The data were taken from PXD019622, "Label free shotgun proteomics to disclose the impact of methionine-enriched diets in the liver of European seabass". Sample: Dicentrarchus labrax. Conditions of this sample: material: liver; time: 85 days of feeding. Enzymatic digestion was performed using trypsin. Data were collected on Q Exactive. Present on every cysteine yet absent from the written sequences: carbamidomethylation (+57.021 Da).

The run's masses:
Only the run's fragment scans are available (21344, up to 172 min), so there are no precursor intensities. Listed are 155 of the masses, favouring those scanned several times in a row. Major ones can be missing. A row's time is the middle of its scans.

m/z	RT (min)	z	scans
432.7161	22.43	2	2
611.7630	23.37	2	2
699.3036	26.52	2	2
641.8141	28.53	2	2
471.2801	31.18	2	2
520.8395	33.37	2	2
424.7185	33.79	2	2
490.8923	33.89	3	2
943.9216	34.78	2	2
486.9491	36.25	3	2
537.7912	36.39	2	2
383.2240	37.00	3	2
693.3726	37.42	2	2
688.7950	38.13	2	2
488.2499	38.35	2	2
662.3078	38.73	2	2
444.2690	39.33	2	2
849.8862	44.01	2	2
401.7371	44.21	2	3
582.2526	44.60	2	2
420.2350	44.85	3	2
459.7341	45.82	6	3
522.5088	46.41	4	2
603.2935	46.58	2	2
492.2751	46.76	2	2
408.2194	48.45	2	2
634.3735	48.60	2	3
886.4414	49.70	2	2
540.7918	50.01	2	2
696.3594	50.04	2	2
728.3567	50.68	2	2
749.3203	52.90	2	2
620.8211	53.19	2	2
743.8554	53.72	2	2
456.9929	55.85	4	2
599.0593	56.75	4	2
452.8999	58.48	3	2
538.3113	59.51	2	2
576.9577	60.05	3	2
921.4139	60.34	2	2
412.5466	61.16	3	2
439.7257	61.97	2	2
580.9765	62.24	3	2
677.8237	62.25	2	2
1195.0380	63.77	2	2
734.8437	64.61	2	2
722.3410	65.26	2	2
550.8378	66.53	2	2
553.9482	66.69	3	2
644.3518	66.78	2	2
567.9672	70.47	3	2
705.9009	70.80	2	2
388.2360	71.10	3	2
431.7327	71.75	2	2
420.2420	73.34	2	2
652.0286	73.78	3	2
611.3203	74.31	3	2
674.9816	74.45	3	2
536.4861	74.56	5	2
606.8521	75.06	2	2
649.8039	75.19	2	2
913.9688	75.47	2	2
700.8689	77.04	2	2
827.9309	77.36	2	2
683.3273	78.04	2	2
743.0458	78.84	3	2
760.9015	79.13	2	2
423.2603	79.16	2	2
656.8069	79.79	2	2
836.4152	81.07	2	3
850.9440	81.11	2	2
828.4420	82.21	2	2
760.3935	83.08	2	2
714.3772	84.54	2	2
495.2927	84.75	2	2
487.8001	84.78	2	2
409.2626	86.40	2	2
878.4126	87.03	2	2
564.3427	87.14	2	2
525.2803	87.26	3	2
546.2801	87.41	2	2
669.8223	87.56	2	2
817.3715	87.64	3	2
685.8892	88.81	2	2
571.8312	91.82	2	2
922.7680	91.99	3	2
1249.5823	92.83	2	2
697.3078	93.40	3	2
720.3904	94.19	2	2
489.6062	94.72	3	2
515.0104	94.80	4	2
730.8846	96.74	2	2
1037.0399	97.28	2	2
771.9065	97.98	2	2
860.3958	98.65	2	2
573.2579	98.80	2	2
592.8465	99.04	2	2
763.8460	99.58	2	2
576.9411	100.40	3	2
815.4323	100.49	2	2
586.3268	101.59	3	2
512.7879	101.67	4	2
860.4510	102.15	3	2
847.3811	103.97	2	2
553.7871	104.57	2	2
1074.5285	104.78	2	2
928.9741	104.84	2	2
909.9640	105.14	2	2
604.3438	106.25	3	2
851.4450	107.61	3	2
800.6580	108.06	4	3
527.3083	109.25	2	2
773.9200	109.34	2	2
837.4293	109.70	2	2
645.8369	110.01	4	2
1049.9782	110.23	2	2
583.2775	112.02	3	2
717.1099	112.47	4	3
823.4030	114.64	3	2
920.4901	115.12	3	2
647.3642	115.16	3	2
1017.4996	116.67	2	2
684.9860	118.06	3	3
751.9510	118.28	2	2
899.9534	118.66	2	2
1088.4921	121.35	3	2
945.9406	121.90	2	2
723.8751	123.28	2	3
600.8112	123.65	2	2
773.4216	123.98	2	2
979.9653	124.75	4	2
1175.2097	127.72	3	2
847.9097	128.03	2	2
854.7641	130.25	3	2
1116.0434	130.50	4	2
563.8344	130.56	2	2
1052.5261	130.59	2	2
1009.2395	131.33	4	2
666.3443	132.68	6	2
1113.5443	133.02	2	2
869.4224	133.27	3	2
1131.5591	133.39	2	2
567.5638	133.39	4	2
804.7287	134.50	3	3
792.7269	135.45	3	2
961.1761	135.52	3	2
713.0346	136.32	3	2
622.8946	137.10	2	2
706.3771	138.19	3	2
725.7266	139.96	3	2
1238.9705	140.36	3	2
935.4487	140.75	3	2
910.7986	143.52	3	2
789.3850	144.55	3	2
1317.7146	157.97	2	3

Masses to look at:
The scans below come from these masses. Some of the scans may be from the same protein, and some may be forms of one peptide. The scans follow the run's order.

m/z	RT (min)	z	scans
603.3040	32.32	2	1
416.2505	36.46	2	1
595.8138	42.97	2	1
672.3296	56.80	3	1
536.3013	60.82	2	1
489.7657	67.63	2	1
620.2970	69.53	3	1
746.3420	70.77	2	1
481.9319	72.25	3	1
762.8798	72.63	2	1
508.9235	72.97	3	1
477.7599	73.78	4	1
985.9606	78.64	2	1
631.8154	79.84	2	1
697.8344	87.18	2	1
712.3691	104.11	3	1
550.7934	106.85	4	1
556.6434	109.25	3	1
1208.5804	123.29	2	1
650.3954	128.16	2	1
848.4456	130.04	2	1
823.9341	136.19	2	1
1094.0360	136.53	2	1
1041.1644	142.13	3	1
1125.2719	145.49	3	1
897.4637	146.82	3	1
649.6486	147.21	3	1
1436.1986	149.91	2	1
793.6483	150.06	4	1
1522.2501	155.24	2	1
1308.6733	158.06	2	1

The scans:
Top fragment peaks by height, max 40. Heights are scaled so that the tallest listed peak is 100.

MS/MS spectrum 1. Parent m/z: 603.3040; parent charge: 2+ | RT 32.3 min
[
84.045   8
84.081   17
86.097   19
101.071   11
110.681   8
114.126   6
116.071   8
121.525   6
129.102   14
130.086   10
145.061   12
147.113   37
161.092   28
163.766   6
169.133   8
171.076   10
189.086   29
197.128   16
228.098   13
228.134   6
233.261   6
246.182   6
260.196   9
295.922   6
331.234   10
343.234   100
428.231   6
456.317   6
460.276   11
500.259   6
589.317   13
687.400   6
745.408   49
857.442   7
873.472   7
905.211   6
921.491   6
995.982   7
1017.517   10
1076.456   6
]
Assignments:
147.113  y1 +K
260.196  y2 +L
331.234  y3 +A
460.276  y4 +E
589.317  y5 +E
745.408  y7 +GV
873.472  y8 +Q
1017.517  y10 +GS
189.086  b2 +TS
129.102  y1-H2O
130.086  y1-NH3
428.231  y8-H2O++
500.259  y10-H2O++
171.076  b2-H2O
228.098  b3-H2O
161.092  a2
145.061  internal-SG
84.045  Imm-E-H2O
84.081  Imm-K-NH3
86.097  Imm-L/I
101.071  Imm-Q
Best match: TSGSQGVEEALK, probability 99%

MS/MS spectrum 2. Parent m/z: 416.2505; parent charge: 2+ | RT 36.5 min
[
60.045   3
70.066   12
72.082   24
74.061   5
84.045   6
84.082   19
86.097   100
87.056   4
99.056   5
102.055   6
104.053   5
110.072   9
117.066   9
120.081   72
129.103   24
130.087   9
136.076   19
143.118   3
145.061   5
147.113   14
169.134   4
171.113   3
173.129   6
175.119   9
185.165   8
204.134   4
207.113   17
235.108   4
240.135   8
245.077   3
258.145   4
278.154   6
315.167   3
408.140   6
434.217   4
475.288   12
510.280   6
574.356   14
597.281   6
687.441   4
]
Assignments:
147.113  y1 +K
475.288  y4 +NTL
574.356  y5 +V
687.441  y6 +L
145.061  b2 +GS
258.145  b3 +L
129.103  y1-H2O
130.087  y1-NH3
240.135  b3-H2O
117.066  a2
315.167  internal-VNT
60.045  Imm-S
72.082  Imm-V
74.061  Imm-T
84.082  Imm-K-NH3
86.097  Imm-L/I
87.056  Imm-N
Best match: GSLVNTLK, probability 70%

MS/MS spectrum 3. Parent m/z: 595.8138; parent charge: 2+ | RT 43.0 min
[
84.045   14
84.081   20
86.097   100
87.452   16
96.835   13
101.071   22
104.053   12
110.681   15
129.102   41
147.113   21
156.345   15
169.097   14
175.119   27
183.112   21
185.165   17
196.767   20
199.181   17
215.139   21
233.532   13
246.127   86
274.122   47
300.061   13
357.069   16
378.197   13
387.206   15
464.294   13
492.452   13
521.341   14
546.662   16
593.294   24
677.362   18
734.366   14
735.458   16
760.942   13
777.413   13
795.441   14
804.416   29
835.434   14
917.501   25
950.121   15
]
Assignments:
147.113  y1 +K
378.197  y4 +SSG
804.416  y8
917.501  y9 +L
274.122  b2 +CL
387.206  b3 +L
129.102  y1-H2O
246.127  a2
84.045  Imm-Q-NH3
84.081  Imm-K-NH3
86.097  Imm-L/I
101.071  Imm-Q
Best match: CLLQVQASSGK, probability 90%

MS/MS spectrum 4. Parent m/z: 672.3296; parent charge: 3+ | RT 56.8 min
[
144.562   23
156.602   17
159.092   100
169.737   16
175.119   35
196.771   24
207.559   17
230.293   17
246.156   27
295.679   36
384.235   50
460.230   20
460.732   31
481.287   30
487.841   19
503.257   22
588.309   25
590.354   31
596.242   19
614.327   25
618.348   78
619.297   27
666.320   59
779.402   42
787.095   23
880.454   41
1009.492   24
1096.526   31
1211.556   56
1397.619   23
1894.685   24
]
Assignments:
175.119  y1 +R
246.156  y2 +A
503.257  y4 +QE
666.320  y5 +Y
779.402  y6 +L
880.454  y7 +T
1009.492  y8 +E
1096.526  y9 +S
1211.556  y10 +D
1397.619  y11 +W
384.235  b3 +RLN
481.287  b4 +P
618.348  b5 +H
460.230  b7++ +WD
590.354  a5
159.092  Imm-W
Best match: RLNPHWDSETLYQEAR, probability 99%

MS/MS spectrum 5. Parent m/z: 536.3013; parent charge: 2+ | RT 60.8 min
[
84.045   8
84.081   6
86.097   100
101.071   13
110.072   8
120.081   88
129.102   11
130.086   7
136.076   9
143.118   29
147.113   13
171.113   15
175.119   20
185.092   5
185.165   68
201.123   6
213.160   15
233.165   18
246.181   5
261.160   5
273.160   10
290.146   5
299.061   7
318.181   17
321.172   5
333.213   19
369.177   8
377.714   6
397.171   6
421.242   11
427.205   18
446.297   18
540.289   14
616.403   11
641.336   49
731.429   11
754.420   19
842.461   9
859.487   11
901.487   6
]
Assignments:
175.119  y1 +R
290.146  y2 +D
427.205  y3 +H
540.289  y4 +I
641.336  y5 +T
321.172  y5++
754.420  y6 +I
377.714  y6++
901.487  y7 +F
171.113  b2 +GL
318.181  b3 +F
143.118  a2
233.165  internal-LF-CO
261.160  internal-LF
86.097  Imm-L/I
110.072  Imm-H
120.081  Imm-F
Best match: GLFITIHDR, probability 99%

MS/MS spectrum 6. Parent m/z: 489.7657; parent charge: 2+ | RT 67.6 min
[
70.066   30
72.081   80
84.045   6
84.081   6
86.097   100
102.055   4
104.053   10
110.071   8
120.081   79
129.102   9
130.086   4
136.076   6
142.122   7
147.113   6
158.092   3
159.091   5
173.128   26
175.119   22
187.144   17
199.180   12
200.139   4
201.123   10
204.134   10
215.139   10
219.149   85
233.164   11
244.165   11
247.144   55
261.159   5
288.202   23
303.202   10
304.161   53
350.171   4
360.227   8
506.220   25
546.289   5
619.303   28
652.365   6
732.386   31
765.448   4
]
Assignments:
175.119  y1 +R
304.161  y2 +E
506.220  y4 +SD
619.303  y5 +I
732.386  y6 +L
247.144  b2 +VF
360.227  b3 +L
158.092  y1-NH3
219.149  a2
173.128  internal-IS-CO
201.123  internal-IS
233.164  internal-FL-CO
261.159  internal-FL
72.081  Imm-V
84.045  Imm-E-H2O
86.097  Imm-L/I
102.055  Imm-E
120.081  Imm-F
Best match: VFLISDER, probability 99%

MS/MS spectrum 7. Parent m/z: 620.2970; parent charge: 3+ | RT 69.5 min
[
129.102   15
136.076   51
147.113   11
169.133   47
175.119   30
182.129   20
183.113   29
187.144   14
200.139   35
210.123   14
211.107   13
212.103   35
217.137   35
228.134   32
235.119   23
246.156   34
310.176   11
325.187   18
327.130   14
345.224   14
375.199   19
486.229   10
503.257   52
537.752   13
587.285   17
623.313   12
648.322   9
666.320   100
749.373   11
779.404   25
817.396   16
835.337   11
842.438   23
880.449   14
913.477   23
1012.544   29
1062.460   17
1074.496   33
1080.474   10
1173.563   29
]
Relative to scan 4, the neutral mass is about 156.10 Da lighter. Recurring here: scan 4's y1, y2, y4, y5, y6 and y7. Shifted by that mass: that scan's b3 to 228.134 (b2 here), b4 to 325.187 (b3 here).
Assignments:
175.119  y1 +R
246.156  y2 +A
375.199  y3 +E
503.257  y4 +Q
666.320  y5 +Y
779.404  y6 +L
880.449  y7 +T
228.134  b2 +LN
325.187  b3 +P
648.322  b5 +HW
1080.474  b9
486.229  y4-NH3
210.123  b2-H2O
211.107  b2-NH3
1062.460  b9-H2O
200.139  a2
212.103  internal-NP
235.119  internal-PH
136.076  Imm-Y
Best match: LNPHWDSETLYQEAR, probability 99%

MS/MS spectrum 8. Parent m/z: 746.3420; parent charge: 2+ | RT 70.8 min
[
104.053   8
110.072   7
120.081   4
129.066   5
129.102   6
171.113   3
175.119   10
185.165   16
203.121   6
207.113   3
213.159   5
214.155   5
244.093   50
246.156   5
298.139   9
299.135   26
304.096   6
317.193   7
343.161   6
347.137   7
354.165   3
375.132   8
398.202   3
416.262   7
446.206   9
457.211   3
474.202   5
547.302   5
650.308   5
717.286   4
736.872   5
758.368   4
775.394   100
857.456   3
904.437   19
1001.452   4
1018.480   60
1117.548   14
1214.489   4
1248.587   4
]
Assignments:
175.119  y1 +R
246.156  y2 +A
317.193  y3 +A
416.262  y4 +V
547.302  y5 +M
775.394  y7 +PM
904.437  y8 +E
1018.480  y9 +N
1117.548  y10 +V
1248.587  y11 +M
129.066  b2 +AG
244.093  b3 +D
375.132  b4 +M
474.202  b5 +V
717.286  b7 +NE
758.368  y7-NH3
1001.452  y9-NH3
347.137  a4
446.206  a5
171.113  internal-VA
304.096  internal-GDM
343.161  internal-VNE
104.053  Imm-M
Best match: AGDMVNEPMMVAAR, probability 99%

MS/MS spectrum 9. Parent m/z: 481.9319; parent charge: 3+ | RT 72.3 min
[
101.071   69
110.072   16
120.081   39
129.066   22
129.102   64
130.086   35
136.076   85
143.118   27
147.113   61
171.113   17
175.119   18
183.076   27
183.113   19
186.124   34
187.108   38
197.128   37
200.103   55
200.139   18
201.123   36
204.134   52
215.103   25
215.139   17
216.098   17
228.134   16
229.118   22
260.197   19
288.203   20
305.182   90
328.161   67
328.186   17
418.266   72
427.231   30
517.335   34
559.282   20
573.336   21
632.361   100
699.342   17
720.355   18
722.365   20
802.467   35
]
Assignments:
147.113  y1 +K
204.134  y2 +G
305.182  y3 +T
418.266  y4 +L
517.335  y5 +V
632.361  y6 +D
802.467  y8 +GL
200.103  b2 +AQ
328.161  b3 +Q
427.231  b4 +V
699.342  b7 +SQG
129.102  y1-H2O
130.086  y1-NH3
186.124  y2-H2O
187.108  y2-NH3
201.123  y4-NH3++
183.076  b2-NH3
143.118  internal-GL-CO
171.113  internal-GL
197.128  internal-LT-H2O
200.139  internal-QV-CO
215.103  internal-DV
215.139  internal-LT
216.098  internal-SQ
228.134  internal-QV
229.118  internal-LD
328.186  internal-LDV
101.071  Imm-Q
Best match: AQQVSQGLDVLTGK, probability 99%

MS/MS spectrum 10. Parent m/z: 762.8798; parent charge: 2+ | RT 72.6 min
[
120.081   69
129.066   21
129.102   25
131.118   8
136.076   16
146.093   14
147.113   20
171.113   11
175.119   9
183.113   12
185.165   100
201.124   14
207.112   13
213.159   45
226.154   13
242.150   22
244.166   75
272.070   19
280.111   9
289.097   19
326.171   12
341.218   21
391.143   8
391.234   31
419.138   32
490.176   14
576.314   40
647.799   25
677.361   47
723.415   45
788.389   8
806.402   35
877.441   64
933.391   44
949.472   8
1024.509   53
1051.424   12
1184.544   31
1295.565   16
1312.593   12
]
Assignments:
147.113  y1 +K
244.166  y2 +P
391.234  y3 +F
576.314  y5 +GQ
677.361  y6 +T
806.402  y7 +E
877.441  y8 +A
1024.509  y9 +F
1184.544  y10 +C
1312.593  y11 +Q
213.159  b2 +VI
341.218  b3 +Q
129.102  y1-H2O
226.154  y2-H2O
788.389  y7-H2O
1295.565  y11-NH3
647.799  y11-H2O++
185.165  a2
242.150  internal-IQ
289.097  internal-QC
120.081  Imm-F
Best match: VIQCFAETGQFPK, probability 99%

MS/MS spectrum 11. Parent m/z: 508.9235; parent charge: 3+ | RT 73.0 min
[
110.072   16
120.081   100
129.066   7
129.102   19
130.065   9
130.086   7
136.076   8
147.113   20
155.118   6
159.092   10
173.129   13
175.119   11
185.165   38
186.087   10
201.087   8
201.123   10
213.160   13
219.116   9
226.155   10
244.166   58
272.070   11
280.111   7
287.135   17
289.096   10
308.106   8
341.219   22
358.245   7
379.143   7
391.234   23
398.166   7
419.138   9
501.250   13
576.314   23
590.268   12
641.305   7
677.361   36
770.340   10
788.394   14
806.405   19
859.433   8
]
The same neutral mass as scan 10, at another charge and at about the same time. Shared peaks include that scan's b2, b3, y1, y2, y3, y5, y6 and y7.
Assignments:
147.113  y1 +K
244.166  y2 +P
391.234  y3 +F
576.314  y5 +GQ
677.361  y6 +T
806.405  y7 +E
213.160  b2 +VI
341.219  b3 +Q
501.250  b4 +C
129.102  y1-H2O
130.086  y1-NH3
226.155  y2-H2O
788.394  y7-H2O
859.433  y8-H2O
185.165  a2
186.087  internal-GQ
201.087  internal-AE
280.111  internal-CF-CO
287.135  internal-TGQ
289.096  internal-QC
308.106  internal-CF
379.143  internal-CFA
120.081  Imm-F
Best match: VIQCFAETGQFPK, probability 99%

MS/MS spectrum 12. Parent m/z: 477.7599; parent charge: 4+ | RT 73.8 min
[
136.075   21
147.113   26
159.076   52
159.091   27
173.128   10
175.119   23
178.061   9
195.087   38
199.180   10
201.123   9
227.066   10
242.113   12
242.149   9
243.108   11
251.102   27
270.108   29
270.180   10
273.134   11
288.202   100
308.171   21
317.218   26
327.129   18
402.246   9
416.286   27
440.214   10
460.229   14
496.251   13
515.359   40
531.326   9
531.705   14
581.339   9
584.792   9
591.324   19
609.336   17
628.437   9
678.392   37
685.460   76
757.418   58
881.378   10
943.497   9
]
Assignments:
175.119  y1 +R
288.202  y2 +I
531.326  y4 +KD
757.418  y6 +PE
943.497  y7 +W
195.087  b2 +GH
308.171  b3 +I
496.251  b5 +ST
609.336  b6 +L
584.792  y9-NH3++
591.324  b6-H2O
581.339  a6
159.091  Imm-W
Best match: GHISTLLQNWPEKDIR via the M+1 peak, probability 99%

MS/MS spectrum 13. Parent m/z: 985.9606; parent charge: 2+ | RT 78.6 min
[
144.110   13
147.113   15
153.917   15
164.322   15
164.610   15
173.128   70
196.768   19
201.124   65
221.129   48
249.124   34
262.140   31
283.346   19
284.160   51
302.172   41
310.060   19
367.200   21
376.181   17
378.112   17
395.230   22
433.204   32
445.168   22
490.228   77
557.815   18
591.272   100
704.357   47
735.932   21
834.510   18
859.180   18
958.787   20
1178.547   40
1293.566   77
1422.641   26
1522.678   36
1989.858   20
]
Assignments:
147.113  y1 +K
262.140  y2 +D
376.181  y3 +N
433.204  y4 +G
490.228  y5 +G
591.272  y6 +T
704.357  y7 +L
1178.547  y11
1293.566  y12 +D
1522.678  y14 +TQ
201.124  b2 +TV
302.172  b3 +T
284.160  b3-H2O
173.128  a2
221.129  internal-TF-CO
249.124  internal-TF
445.168  internal-QDSN
Best match: TVTFTQDSNCLLTGGNDK, probability 99%

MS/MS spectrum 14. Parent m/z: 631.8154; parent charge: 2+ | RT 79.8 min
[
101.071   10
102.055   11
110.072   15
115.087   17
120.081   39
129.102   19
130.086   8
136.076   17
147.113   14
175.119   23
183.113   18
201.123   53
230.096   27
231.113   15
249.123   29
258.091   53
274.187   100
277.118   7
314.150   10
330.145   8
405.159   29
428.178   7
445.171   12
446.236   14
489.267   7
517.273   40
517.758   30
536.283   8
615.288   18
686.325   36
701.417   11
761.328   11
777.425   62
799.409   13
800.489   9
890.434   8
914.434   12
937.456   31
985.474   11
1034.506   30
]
Assignments:
175.119  y1 +R
274.187  y2 +V
446.236  y4 +GD
517.273  y5 +A
777.425  y7 +FI
937.456  y8 +C
1034.506  y9 +P
517.758  y9++
102.055  a1
201.123  a2
230.096  internal-PC-CO
258.091  internal-PC
405.159  internal-PCF
120.081  Imm-F
Best match: EVPCFIAGDVR, probability 99%
Likely co-fragmented peptide: EFADIAYNYR (2+), giving b2 277.118, y4 615.288, y5 686.325, y6 799.409, y7 914.434, y8 985.474

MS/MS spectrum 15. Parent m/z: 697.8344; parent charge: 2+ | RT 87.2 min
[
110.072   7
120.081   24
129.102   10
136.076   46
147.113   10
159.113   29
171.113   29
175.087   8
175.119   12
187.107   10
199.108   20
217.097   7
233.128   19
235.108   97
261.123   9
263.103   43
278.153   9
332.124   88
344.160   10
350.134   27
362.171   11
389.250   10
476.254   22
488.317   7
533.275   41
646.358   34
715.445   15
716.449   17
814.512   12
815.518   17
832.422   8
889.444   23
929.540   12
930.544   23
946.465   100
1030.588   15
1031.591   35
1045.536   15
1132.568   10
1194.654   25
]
Assignments:
147.113  y1 +K
278.153  y2 +M
476.254  y4 +PT
533.275  y5 +G
646.358  y6 +L
832.422  y8 +GE
889.444  y9 +G
946.465  y10 +G
1045.536  y11 +V
1132.568  y12 +S
263.103  b2 +DF
350.134  b3 +S
129.102  y1-H2O
261.123  y2-NH3
362.171  y3-NH3
332.124  b3-H2O
235.108  a2
159.113  internal-SV-CO
171.113  internal-LG
187.107  internal-SV
120.081  Imm-F
Best match: DFSVGGGELGPTMK, probability 99%
Likely co-fragmented peptide: TPYTDVNLVTIR (2+), giving y1 175.119, b2 199.108, y3 389.250, y4 488.317, y6 715.445, y7 814.512, y8 929.540, y9 1030.588

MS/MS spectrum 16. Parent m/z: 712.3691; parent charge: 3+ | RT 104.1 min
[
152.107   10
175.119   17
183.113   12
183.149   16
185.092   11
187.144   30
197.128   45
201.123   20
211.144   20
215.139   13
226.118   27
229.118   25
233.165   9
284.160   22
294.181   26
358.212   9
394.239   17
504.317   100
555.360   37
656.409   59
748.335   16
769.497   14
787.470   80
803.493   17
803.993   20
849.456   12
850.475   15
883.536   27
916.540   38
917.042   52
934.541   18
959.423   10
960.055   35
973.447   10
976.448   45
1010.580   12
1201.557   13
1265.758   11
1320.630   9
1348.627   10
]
Assignments:
294.181  y2 +FK
504.317  y4 +PL
787.470  y7 +PSV
394.239  y7++
934.541  y8 +F
229.118  b2 +LD
976.448  b8
1201.557  b10 +PQ
1348.627  b11 +F
959.423  b8-NH3
201.123  a2
1320.630  a11
183.149  internal-PL-CO
185.092  internal-PS
197.128  internal-VP
211.144  internal-PL
226.118  internal-PQ
284.160  internal-PSV
358.212  internal-PLF
Best match: LDANYRENPQFPSVPLFK, probability 90%

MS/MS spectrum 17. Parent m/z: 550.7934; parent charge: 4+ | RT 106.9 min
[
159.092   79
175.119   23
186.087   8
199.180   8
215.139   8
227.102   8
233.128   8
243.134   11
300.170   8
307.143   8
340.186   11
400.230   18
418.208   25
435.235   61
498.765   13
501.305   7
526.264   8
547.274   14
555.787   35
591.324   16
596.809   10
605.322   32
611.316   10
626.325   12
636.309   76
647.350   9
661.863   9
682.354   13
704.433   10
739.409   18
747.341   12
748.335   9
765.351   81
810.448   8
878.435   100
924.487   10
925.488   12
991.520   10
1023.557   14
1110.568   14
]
Assignments:
175.119  y1 +R
435.235  y3 +PY
636.309  y5 +SN
765.351  y6 +E
878.435  y7 +L
991.520  y8 +L
400.230  b3 +RKD
626.325  b5 +PE
739.409  b6 +L
925.488  b7 +W
498.765  b8++ +A
1110.568  b9 +N
555.787  b9++
605.322  b10++ +V
661.863  b11++ +L
418.208  y3-NH3
747.341  y6-H2O
547.274  b9-NH3++
596.809  b10-NH3++
186.087  internal-AN
215.139  internal-EL-CO
227.102  internal-PE
243.134  internal-EL
300.170  internal-LW
340.186  internal-PEL
526.264  internal-PELW
159.092  Imm-W
Best match: RKDPELWANVLLESNPYR, probability 99%

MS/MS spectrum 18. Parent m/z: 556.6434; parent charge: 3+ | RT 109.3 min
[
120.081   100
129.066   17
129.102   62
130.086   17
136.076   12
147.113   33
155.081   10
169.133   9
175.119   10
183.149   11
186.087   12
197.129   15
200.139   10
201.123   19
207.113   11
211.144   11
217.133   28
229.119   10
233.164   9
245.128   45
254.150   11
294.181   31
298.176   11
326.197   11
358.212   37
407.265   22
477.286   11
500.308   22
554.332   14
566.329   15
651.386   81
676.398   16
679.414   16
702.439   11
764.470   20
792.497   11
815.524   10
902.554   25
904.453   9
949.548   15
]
Assignments:
147.113  y1 +K
294.181  y2 +F
407.265  y3 +L
554.332  y4 +F
651.386  y5 +P
326.197  y5++
764.470  y6 +L
949.548  y8 +GQ
904.453  b8
129.102  y1-H2O
130.086  y1-NH3
211.144  b2-NH3
186.087  internal-QG
217.133  internal-PF-CO
245.128  internal-PF
358.212  internal-LPF
120.081  Imm-F
Best match: VKDTFQGQLPFLFK, probability 99%

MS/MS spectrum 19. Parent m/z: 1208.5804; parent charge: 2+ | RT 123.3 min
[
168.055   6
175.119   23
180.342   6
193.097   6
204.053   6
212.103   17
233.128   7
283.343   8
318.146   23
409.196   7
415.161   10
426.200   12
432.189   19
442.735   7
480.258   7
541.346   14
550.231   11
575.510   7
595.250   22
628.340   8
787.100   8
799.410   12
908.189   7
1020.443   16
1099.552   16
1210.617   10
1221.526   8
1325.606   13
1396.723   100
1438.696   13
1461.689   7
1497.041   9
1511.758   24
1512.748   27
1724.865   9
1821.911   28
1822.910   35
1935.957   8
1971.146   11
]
Assignments:
175.119  y1 +R
480.258  y4 +AAY
799.410  y7 +FAT
1099.552  y10 +SNV
1396.723  y13 +PSI
1511.758  y14 +D
1724.865  y16 +NV
1821.911  y17 +P
1935.957  y18 +N
318.146  b3 +YPG
595.250  b5 +YN
1020.443  b9
233.128  a2
212.103  internal-NP
426.200  internal-PNVD
432.189  internal-PGYN
1822.910  y17 M+1
Best match: YPGYNPNVDPSISNVFATAAYR, probability 90%

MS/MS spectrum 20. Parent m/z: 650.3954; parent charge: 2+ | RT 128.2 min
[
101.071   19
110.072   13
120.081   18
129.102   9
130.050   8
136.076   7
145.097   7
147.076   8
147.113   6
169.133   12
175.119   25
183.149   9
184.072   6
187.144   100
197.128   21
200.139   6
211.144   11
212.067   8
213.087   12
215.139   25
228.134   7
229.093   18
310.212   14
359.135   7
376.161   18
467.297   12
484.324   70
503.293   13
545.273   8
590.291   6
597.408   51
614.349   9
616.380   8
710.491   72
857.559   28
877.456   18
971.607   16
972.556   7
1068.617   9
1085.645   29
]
Assignments:
175.119  y1 +R
484.324  y4 +PLV
597.408  y5 +L
710.491  y6 +L
857.559  y7 +F
971.607  y8 +N
1085.645  y9 +N
215.139  b2 +TI
590.291  b5 +NNF
467.297  y4-NH3
1068.617  y9-NH3
197.128  b2-H2O
187.144  a2
183.149  internal-LP-CO
200.139  internal-IN-CO
211.144  internal-LP
228.134  internal-IN
229.093  internal-NN
310.212  internal-PLV
376.161  internal-NNF
120.081  Imm-F
Best match: TINNFLLPLVR, probability 99%

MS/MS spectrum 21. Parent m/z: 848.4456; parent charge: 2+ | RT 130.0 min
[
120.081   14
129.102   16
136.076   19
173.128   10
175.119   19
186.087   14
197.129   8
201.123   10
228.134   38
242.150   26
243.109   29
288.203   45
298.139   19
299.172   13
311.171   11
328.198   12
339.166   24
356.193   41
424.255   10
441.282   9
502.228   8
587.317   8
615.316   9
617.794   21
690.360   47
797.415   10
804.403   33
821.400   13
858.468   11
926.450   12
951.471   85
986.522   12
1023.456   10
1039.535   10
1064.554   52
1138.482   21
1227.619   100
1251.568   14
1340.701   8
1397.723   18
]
Assignments:
175.119  y1 +R
690.360  y6
804.403  y7 +N
951.471  y8 +F
1064.554  y9 +I
1227.619  y10 +Y
1340.701  y11 +I
1397.723  y12 +G
228.134  b2 +IN
299.172  b3 +A
356.193  b4 +G
339.166  b4-NH3
615.316  b6-NH3
328.198  a4
173.128  internal-LS-CO
186.087  internal-NA
201.123  internal-LS
242.150  internal-AGI
243.109  internal-NAG
120.081  Imm-F
136.076  Imm-Y
Best match: INAGIYIFNPSMLSR, probability 99%

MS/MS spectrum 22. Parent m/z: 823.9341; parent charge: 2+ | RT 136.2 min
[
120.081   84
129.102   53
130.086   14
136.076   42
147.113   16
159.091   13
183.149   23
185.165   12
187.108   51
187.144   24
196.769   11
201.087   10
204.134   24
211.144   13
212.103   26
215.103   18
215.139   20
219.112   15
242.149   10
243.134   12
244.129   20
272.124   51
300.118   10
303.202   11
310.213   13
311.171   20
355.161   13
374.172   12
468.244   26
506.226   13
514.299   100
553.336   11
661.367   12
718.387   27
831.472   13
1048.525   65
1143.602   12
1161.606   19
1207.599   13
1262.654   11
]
Assignments:
147.113  y1 +K
204.134  y2 +G
303.202  y3 +V
514.299  y5 +PN
661.367  y6 +F
718.387  y7 +G
831.472  y8 +I
1048.525  y10 +GC
1161.606  y11 +L
1262.654  y12 +T
272.124  b3 +DGV
129.102  y1-H2O
130.086  y1-NH3
187.108  y2-NH3
468.244  b5-H2O
244.129  a3
187.144  internal-LT-CO
212.103  internal-PN
215.139  internal-LT
311.171  internal-PNV
120.081  Imm-F
Best match: DGVLTLGCIGFPNVGK, probability 99%

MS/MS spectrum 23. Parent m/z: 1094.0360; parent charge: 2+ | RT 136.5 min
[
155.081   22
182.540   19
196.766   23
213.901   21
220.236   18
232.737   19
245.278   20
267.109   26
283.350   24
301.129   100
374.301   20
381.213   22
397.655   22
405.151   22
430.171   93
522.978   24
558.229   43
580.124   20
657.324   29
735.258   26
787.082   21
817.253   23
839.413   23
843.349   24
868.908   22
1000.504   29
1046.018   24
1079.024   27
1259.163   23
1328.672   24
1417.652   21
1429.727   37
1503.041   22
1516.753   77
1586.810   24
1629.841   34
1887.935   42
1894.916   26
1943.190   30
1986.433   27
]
Assignments:
381.213  y3 +SFK
657.324  y5 +FE
1000.504  y8 +TEL
1328.672  y11 +QSL
1429.727  y12 +T
1516.753  y13 +S
1629.841  y14 +L
301.129  b2 +YH
430.171  b3 +E
558.229  b4 +Q
1417.652  b12
839.413  b14++ +LF
267.109  internal-HE
Best match: YHEQLSTQSLTELFESFK, probability 99%

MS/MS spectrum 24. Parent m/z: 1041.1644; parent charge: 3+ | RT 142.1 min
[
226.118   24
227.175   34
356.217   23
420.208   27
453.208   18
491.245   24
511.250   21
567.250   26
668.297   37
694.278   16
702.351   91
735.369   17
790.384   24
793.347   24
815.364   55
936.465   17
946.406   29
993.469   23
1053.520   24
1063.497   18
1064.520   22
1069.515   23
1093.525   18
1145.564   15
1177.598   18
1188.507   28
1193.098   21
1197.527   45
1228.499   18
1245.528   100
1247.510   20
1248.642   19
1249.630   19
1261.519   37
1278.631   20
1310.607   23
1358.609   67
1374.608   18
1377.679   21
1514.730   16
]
Assignments:
453.208  y3 +YDR
567.250  y4 +N
668.297  y5 +T
815.364  y6 +F
946.406  y7 +M
1188.507  y9 +NQ
1245.528  y10 +G
1358.609  y11 +L
227.175  b2 +LL
356.217  b3 +E
1069.515  b9
790.384  b14++
1228.499  y10-NH3
226.118  internal-PQ
511.250  internal-PQVAD
Best match: LLEMNLM[Oxidation]HAPQVADAILGNQMFTNYDR, probability 50% or LLEM[Oxidation]NLMHAPQVADAILGNQMFTNYDR, probability 35%
Same sequence; the site is what is uncertain.

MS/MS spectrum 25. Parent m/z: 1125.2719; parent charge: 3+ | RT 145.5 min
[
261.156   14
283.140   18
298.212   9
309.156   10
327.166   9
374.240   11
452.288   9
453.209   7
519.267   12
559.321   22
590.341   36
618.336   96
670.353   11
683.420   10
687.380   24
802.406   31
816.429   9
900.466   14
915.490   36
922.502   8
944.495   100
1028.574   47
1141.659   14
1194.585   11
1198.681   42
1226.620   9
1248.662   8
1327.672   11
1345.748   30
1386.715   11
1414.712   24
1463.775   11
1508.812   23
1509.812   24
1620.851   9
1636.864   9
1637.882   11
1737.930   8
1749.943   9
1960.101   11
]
Assignments:
261.156  y2 +NK
374.240  y3 +L
559.321  y5 +GQ
687.380  y6 +Q
802.406  y7 +D
915.490  y8 +L
1028.574  y9 +L
1141.659  y10 +I
1198.681  y11 +G
1345.748  y12 +F
1508.812  y13 +Y
1636.864  y14 +Q
1749.943  y15 +L
1960.101  y17 +PL
519.267  b4
618.336  b5 +V
944.495  b8 +PTQ
1226.620  b11 +PGQ
1327.672  b12 +T
1414.712  b13 +S
1737.930  b16 +PLL
670.353  y6-NH3
590.341  a5
1386.715  a13
283.140  internal-QPG
309.156  internal-PTQ-H2O
327.166  internal-PTQ
452.288  internal-PLLQ
1509.812  y13 M+1
Best match: RFQSVPTQPGQTSPLLQYFGILLDQGQLNK, probability 99%

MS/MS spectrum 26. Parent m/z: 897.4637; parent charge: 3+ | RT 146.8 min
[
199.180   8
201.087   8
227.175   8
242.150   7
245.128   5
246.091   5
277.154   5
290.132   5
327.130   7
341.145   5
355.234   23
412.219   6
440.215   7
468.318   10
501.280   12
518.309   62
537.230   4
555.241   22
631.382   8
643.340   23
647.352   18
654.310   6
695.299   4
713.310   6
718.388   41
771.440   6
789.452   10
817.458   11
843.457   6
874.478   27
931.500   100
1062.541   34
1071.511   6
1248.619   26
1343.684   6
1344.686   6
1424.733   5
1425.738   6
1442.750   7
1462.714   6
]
Assignments:
518.309  y4
647.352  y5 +E
718.388  y6 +A
817.458  y7 +V
874.478  y8 +G
931.500  y9 +G
1062.541  y10 +M
1248.619  y11 +W
1462.714  y13 +DV
227.175  b2 +LL
355.234  b3 +Q
468.318  b4 +L
631.382  b5 +Y
789.452  b7 +GT
1343.684  b12
1442.750  b13 +V
501.280  y4-NH3
771.440  b7-H2O
1424.733  b13-H2O
1425.738  b13-NH3
199.180  a2
201.087  internal-AE
242.150  internal-LQ
245.128  internal-PF
246.091  internal-MGG
277.154  internal-LY
327.130  internal-PDN
440.215  internal-PDNI
555.241  internal-PDNID
654.310  internal-PDNIDV
1344.686  b12 M+1
Best match: LLQLYGTPDNIDVWMGGVAEPFVR, probability 99%

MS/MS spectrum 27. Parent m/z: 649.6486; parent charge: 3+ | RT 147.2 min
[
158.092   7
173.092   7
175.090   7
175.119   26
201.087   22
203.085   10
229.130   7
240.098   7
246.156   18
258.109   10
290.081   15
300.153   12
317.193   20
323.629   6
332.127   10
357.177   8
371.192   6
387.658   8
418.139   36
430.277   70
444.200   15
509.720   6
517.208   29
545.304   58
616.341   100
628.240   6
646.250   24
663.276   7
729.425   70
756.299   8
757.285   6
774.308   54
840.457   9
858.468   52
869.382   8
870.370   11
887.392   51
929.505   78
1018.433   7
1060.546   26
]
Assignments:
175.119  y1 +R
246.156  y2 +A
317.193  y3 +A
430.277  y4 +L
545.304  y5 +D
616.341  y6 +A
729.425  y7 +L
858.468  y8 +E
929.505  y9 +A
1060.546  y10 +M
290.081  b2 +CE
418.139  b3 +Q
517.208  b4 +V
646.250  b5 +E
774.308  b6 +Q
887.392  b7 +L
1018.433  b8 +M
158.092  y1-NH3
229.130  y2-NH3
840.457  y8-H2O
628.240  b5-H2O
756.299  b6-H2O
757.285  b6-NH3
869.382  b7-H2O
870.370  b7-NH3
173.092  internal-AE-CO
175.090  internal-MA-CO
201.087  internal-AE
203.085  internal-MA
240.098  internal-EQ-H2O
258.109  internal-EQ
300.153  internal-LAD
332.127  internal-MAE
357.177  internal-EQV
371.192  internal-EQL
Best match: CEQVEQLMAELADLAAR, probability 99%

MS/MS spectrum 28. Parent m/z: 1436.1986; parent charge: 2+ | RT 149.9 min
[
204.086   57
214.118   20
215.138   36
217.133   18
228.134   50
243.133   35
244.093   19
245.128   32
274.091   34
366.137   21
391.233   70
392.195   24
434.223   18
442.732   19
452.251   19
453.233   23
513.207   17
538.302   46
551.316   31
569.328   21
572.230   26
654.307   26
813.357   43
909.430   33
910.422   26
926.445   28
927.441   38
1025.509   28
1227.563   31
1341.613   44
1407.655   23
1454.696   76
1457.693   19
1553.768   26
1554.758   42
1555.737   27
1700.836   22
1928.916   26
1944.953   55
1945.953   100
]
Assignments:
391.233  y3 +PFK
538.302  y4 +F
813.357  y6 +CD
926.445  y7 +I
1025.509  y8 +V
1227.563  y10 +SD
1341.613  y11 +N
1454.696  y12 +L
1553.768  y13 +V
1700.836  y14 +F
1944.953  y16 +PF
243.133  b2 +EL
569.328  b5 +LNV
927.441  b8 +DNE
1945.953  b17
452.251  b4-H2O
453.233  b4-NH3
551.316  b5-H2O
909.430  b8-H2O
910.422  b8-NH3
1928.916  b17-NH3
215.138  a2
214.118  internal-NV
217.133  internal-PF-CO
228.134  internal-LN
244.093  internal-NE
245.128  internal-PF
392.195  internal-PFF
1554.758  y13 M+1
Best match: ELLNVDNEPFFVLNSDVICDFPFK, probability 99%

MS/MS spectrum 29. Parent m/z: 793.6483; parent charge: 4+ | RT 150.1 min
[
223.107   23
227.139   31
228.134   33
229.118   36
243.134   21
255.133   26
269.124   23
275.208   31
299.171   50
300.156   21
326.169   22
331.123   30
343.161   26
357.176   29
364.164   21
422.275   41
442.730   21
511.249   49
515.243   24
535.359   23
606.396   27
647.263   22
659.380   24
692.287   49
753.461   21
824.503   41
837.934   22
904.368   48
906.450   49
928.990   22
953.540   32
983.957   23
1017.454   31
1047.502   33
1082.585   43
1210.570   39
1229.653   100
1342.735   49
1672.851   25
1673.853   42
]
Assignments:
275.208  y2 +KK
422.275  y3 +F
535.359  y4 +I
606.396  y5 +A
753.461  y6 +F
824.503  y7 +A
953.540  y8 +E
1082.585  y9 +E
1229.653  y10 +F
1342.735  y11 +L
1672.851  y14 +SNE
928.990  y16++ +AI
229.118  b2 +LD
343.161  b3 +N
692.287  b6 +YDA
904.368  b8 +PD
1017.454  b9 +I
228.134  internal-NI
243.134  internal-EL
299.171  internal-IAN
300.156  internal-DIA
326.169  internal-PDI
331.123  internal-SNE
357.176  internal-NEL
511.249  internal-PDIAN
1673.853  y14 M+1
Best match: LDNYDAPDIANIAISNELFEEAFAIFKK, probability 90%

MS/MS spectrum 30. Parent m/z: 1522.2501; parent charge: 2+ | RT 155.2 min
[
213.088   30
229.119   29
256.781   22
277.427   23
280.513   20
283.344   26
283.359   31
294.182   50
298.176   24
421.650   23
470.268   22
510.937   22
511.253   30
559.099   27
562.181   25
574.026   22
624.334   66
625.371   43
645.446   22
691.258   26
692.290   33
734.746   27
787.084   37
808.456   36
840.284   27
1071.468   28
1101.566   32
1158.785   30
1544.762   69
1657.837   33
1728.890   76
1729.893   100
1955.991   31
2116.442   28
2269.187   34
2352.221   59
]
Compared with scan 29, the neutral mass is about 128.08 Da lighter. The peaks in common include scan 29's b2 and b6. Shifted by that mass: scan 29's y6 to 625.371 (y5 here), y10 to 1101.566 (y9 here), y14 to 1544.762 (y13 here).
Assignments:
294.182  y2 +FK
625.371  y5 +FAI
1101.566  y9
1544.762  y13
1657.837  y14 +I
1728.890  y15 +A
1955.991  y17 +NI
2352.221  y21
229.119  b2 +LD
692.290  b6
1071.468  b10-NH3
511.253  internal-PDIAN
624.334  internal-PDIANI
1729.893  y15 M+1
Best match: LDNYDAPDIANIAISNELFEEAFAIFK, probability 90%

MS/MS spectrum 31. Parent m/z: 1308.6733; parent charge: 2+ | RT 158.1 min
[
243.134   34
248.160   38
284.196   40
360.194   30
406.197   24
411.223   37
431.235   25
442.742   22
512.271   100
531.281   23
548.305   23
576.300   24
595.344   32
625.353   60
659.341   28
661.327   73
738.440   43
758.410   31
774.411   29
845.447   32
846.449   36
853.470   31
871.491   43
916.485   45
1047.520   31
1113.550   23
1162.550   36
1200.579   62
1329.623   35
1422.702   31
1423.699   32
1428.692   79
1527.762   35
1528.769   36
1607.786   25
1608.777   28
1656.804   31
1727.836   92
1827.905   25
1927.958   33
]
Assignments:
248.160  y2 +TK
411.223  y3 +Y
512.271  y4 +T
625.353  y5 +I
738.440  y6 +L
853.470  y7 +D
1113.550  y9 +ME
1200.579  y10 +S
1329.623  y11 +E
1428.692  y12 +V
1527.762  y13 +V
1656.804  y14 +E
1727.836  y15 +A
1927.958  y17 +TV
284.196  b3 +GIL
576.300  b5 +EY
871.491  b8-H2O
548.305  a5
243.134  internal-LE
406.197  internal-LEY
1528.769  y13 M+1
Best match: GILEYLTVAEVVESMEDLITYTK, probability 99%

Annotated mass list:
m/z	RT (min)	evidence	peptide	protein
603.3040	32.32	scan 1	TSGSQGVEEALK	Vinculin (A0A8P4KPX5)
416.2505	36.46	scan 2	GSLVNTLK (uncertain)	a variant or close relative of long-chain-fatty-acid--CoA ligase (A0A8C4IAZ8), if the peptide is right
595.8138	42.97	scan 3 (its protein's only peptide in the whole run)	CLLQVQASSGK	si:dkey-150i13.2 (rests on one peptide)
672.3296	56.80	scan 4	RLNPHWDSETLYQEAR	mpx
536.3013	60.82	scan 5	GLFITIHDR	me1
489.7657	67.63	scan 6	VFLISDER	trypsin (A0A8C4DH66)
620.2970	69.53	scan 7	LNPHWDSETLYQEAR	mpx
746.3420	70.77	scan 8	AGDMVNEPMMVAAR	Vinculin (A0A8P4KPX5)
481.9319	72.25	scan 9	AQQVSQGLDVLTGK	Vinculin (A0A8P4KPX5)
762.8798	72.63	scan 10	VIQCFAETGQFPK	cltca
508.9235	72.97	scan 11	VIQCFAETGQFPK	cltca
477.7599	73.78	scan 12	GHISTLLQNWPEKDIR via the M+1 peak	me1
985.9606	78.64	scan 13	TVTFTQDSNCLLTGGNDK	Serine-threonine kinase receptor-associated protein (A0A8C4ECS0)
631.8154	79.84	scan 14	EVPCFIAGDVR	mpx
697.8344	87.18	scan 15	DFSVGGGELGPTMK	long-chain-fatty-acid--CoA ligase (A0A8C4IAZ8)
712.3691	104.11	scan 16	LDANYRENPQFPSVPLFK	mpx
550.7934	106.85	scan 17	RKDPELWANVLLESNPYR	cltca
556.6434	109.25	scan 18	VKDTFQGQLPFLFK	mpi
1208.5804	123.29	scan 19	YPGYNPNVDPSISNVFATAAYR	mpx
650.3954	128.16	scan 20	TINNFLLPLVR	mpx
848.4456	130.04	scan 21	INAGIYIFNPSMLSR	gmppb
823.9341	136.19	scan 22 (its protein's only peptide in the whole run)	DGVLTLGCIGFPNVGK	Guanine nucleotide-binding protein-like 1 (A0A8C4E1Q0) (rests on one peptide)
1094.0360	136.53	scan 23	YHEQLSTQSLTELFESFK	cltca
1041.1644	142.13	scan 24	LLEMNLM[Oxidation]HAPQVADAILGNQMFTNYDR (site uncertain)	cltca
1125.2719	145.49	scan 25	RFQSVPTQPGQTSPLLQYFGILLDQGQLNK	cltca
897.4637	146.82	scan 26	LLQLYGTPDNIDVWMGGVAEPFVR	mpx
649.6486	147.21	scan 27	CEQVEQLMAELADLAAR	Vinculin (A0A8P4KPX5)
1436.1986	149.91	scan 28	ELLNVDNEPFFVLNSDVICDFPFK	gmppb
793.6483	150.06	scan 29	LDNYDAPDIANIAISNELFEEAFAIFKK	cltca
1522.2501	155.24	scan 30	LDNYDAPDIANIAISNELFEEAFAIFK	cltca
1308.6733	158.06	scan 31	GILEYLTVAEVVESMEDLITYTK	Vinculin (A0A8P4KPX5)

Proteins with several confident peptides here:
- Scans 1, 8, 9, 27 and 31: 5 peptides of Vinculin (LOC127373107, A0A8P4KPX5). These scans cover residues 140-162, 217-228, 353-366, 545-561 and 890-903 of its 1066 residues.
- Scans 4, 7, 14, 16, 19, 20 and 26: 7 peptides of Myeloid-specific peroxidase (mpx, A0A8C4GX97). These scans cover residues 188-198, 380-390, 417-432, 464-485, 498-515 and 616-639 of its 900 residues.
- Scans 5 and 12: 2 peptides of Malic enzyme (me1, A0A8C4ECX1). These scans cover residues 139-163 of its 588 residues.
- Scans 10, 11, 17, 23, 24, 25, 29 and 30: 7 peptides of Clathrin heavy chain (cltca, A0A8P4G7Q3). These scans cover residues 400-429, 488-500, 584-610, 689-706, 950-967 and 1047-1074 of its 1685 residues.
- Scans 21 and 28: 2 peptides of mannose-1-phosphate guanylyltransferase (gmppb, A0A8C4GGE3). These scans cover residues 97-120 and 173-187 of its 362 residues.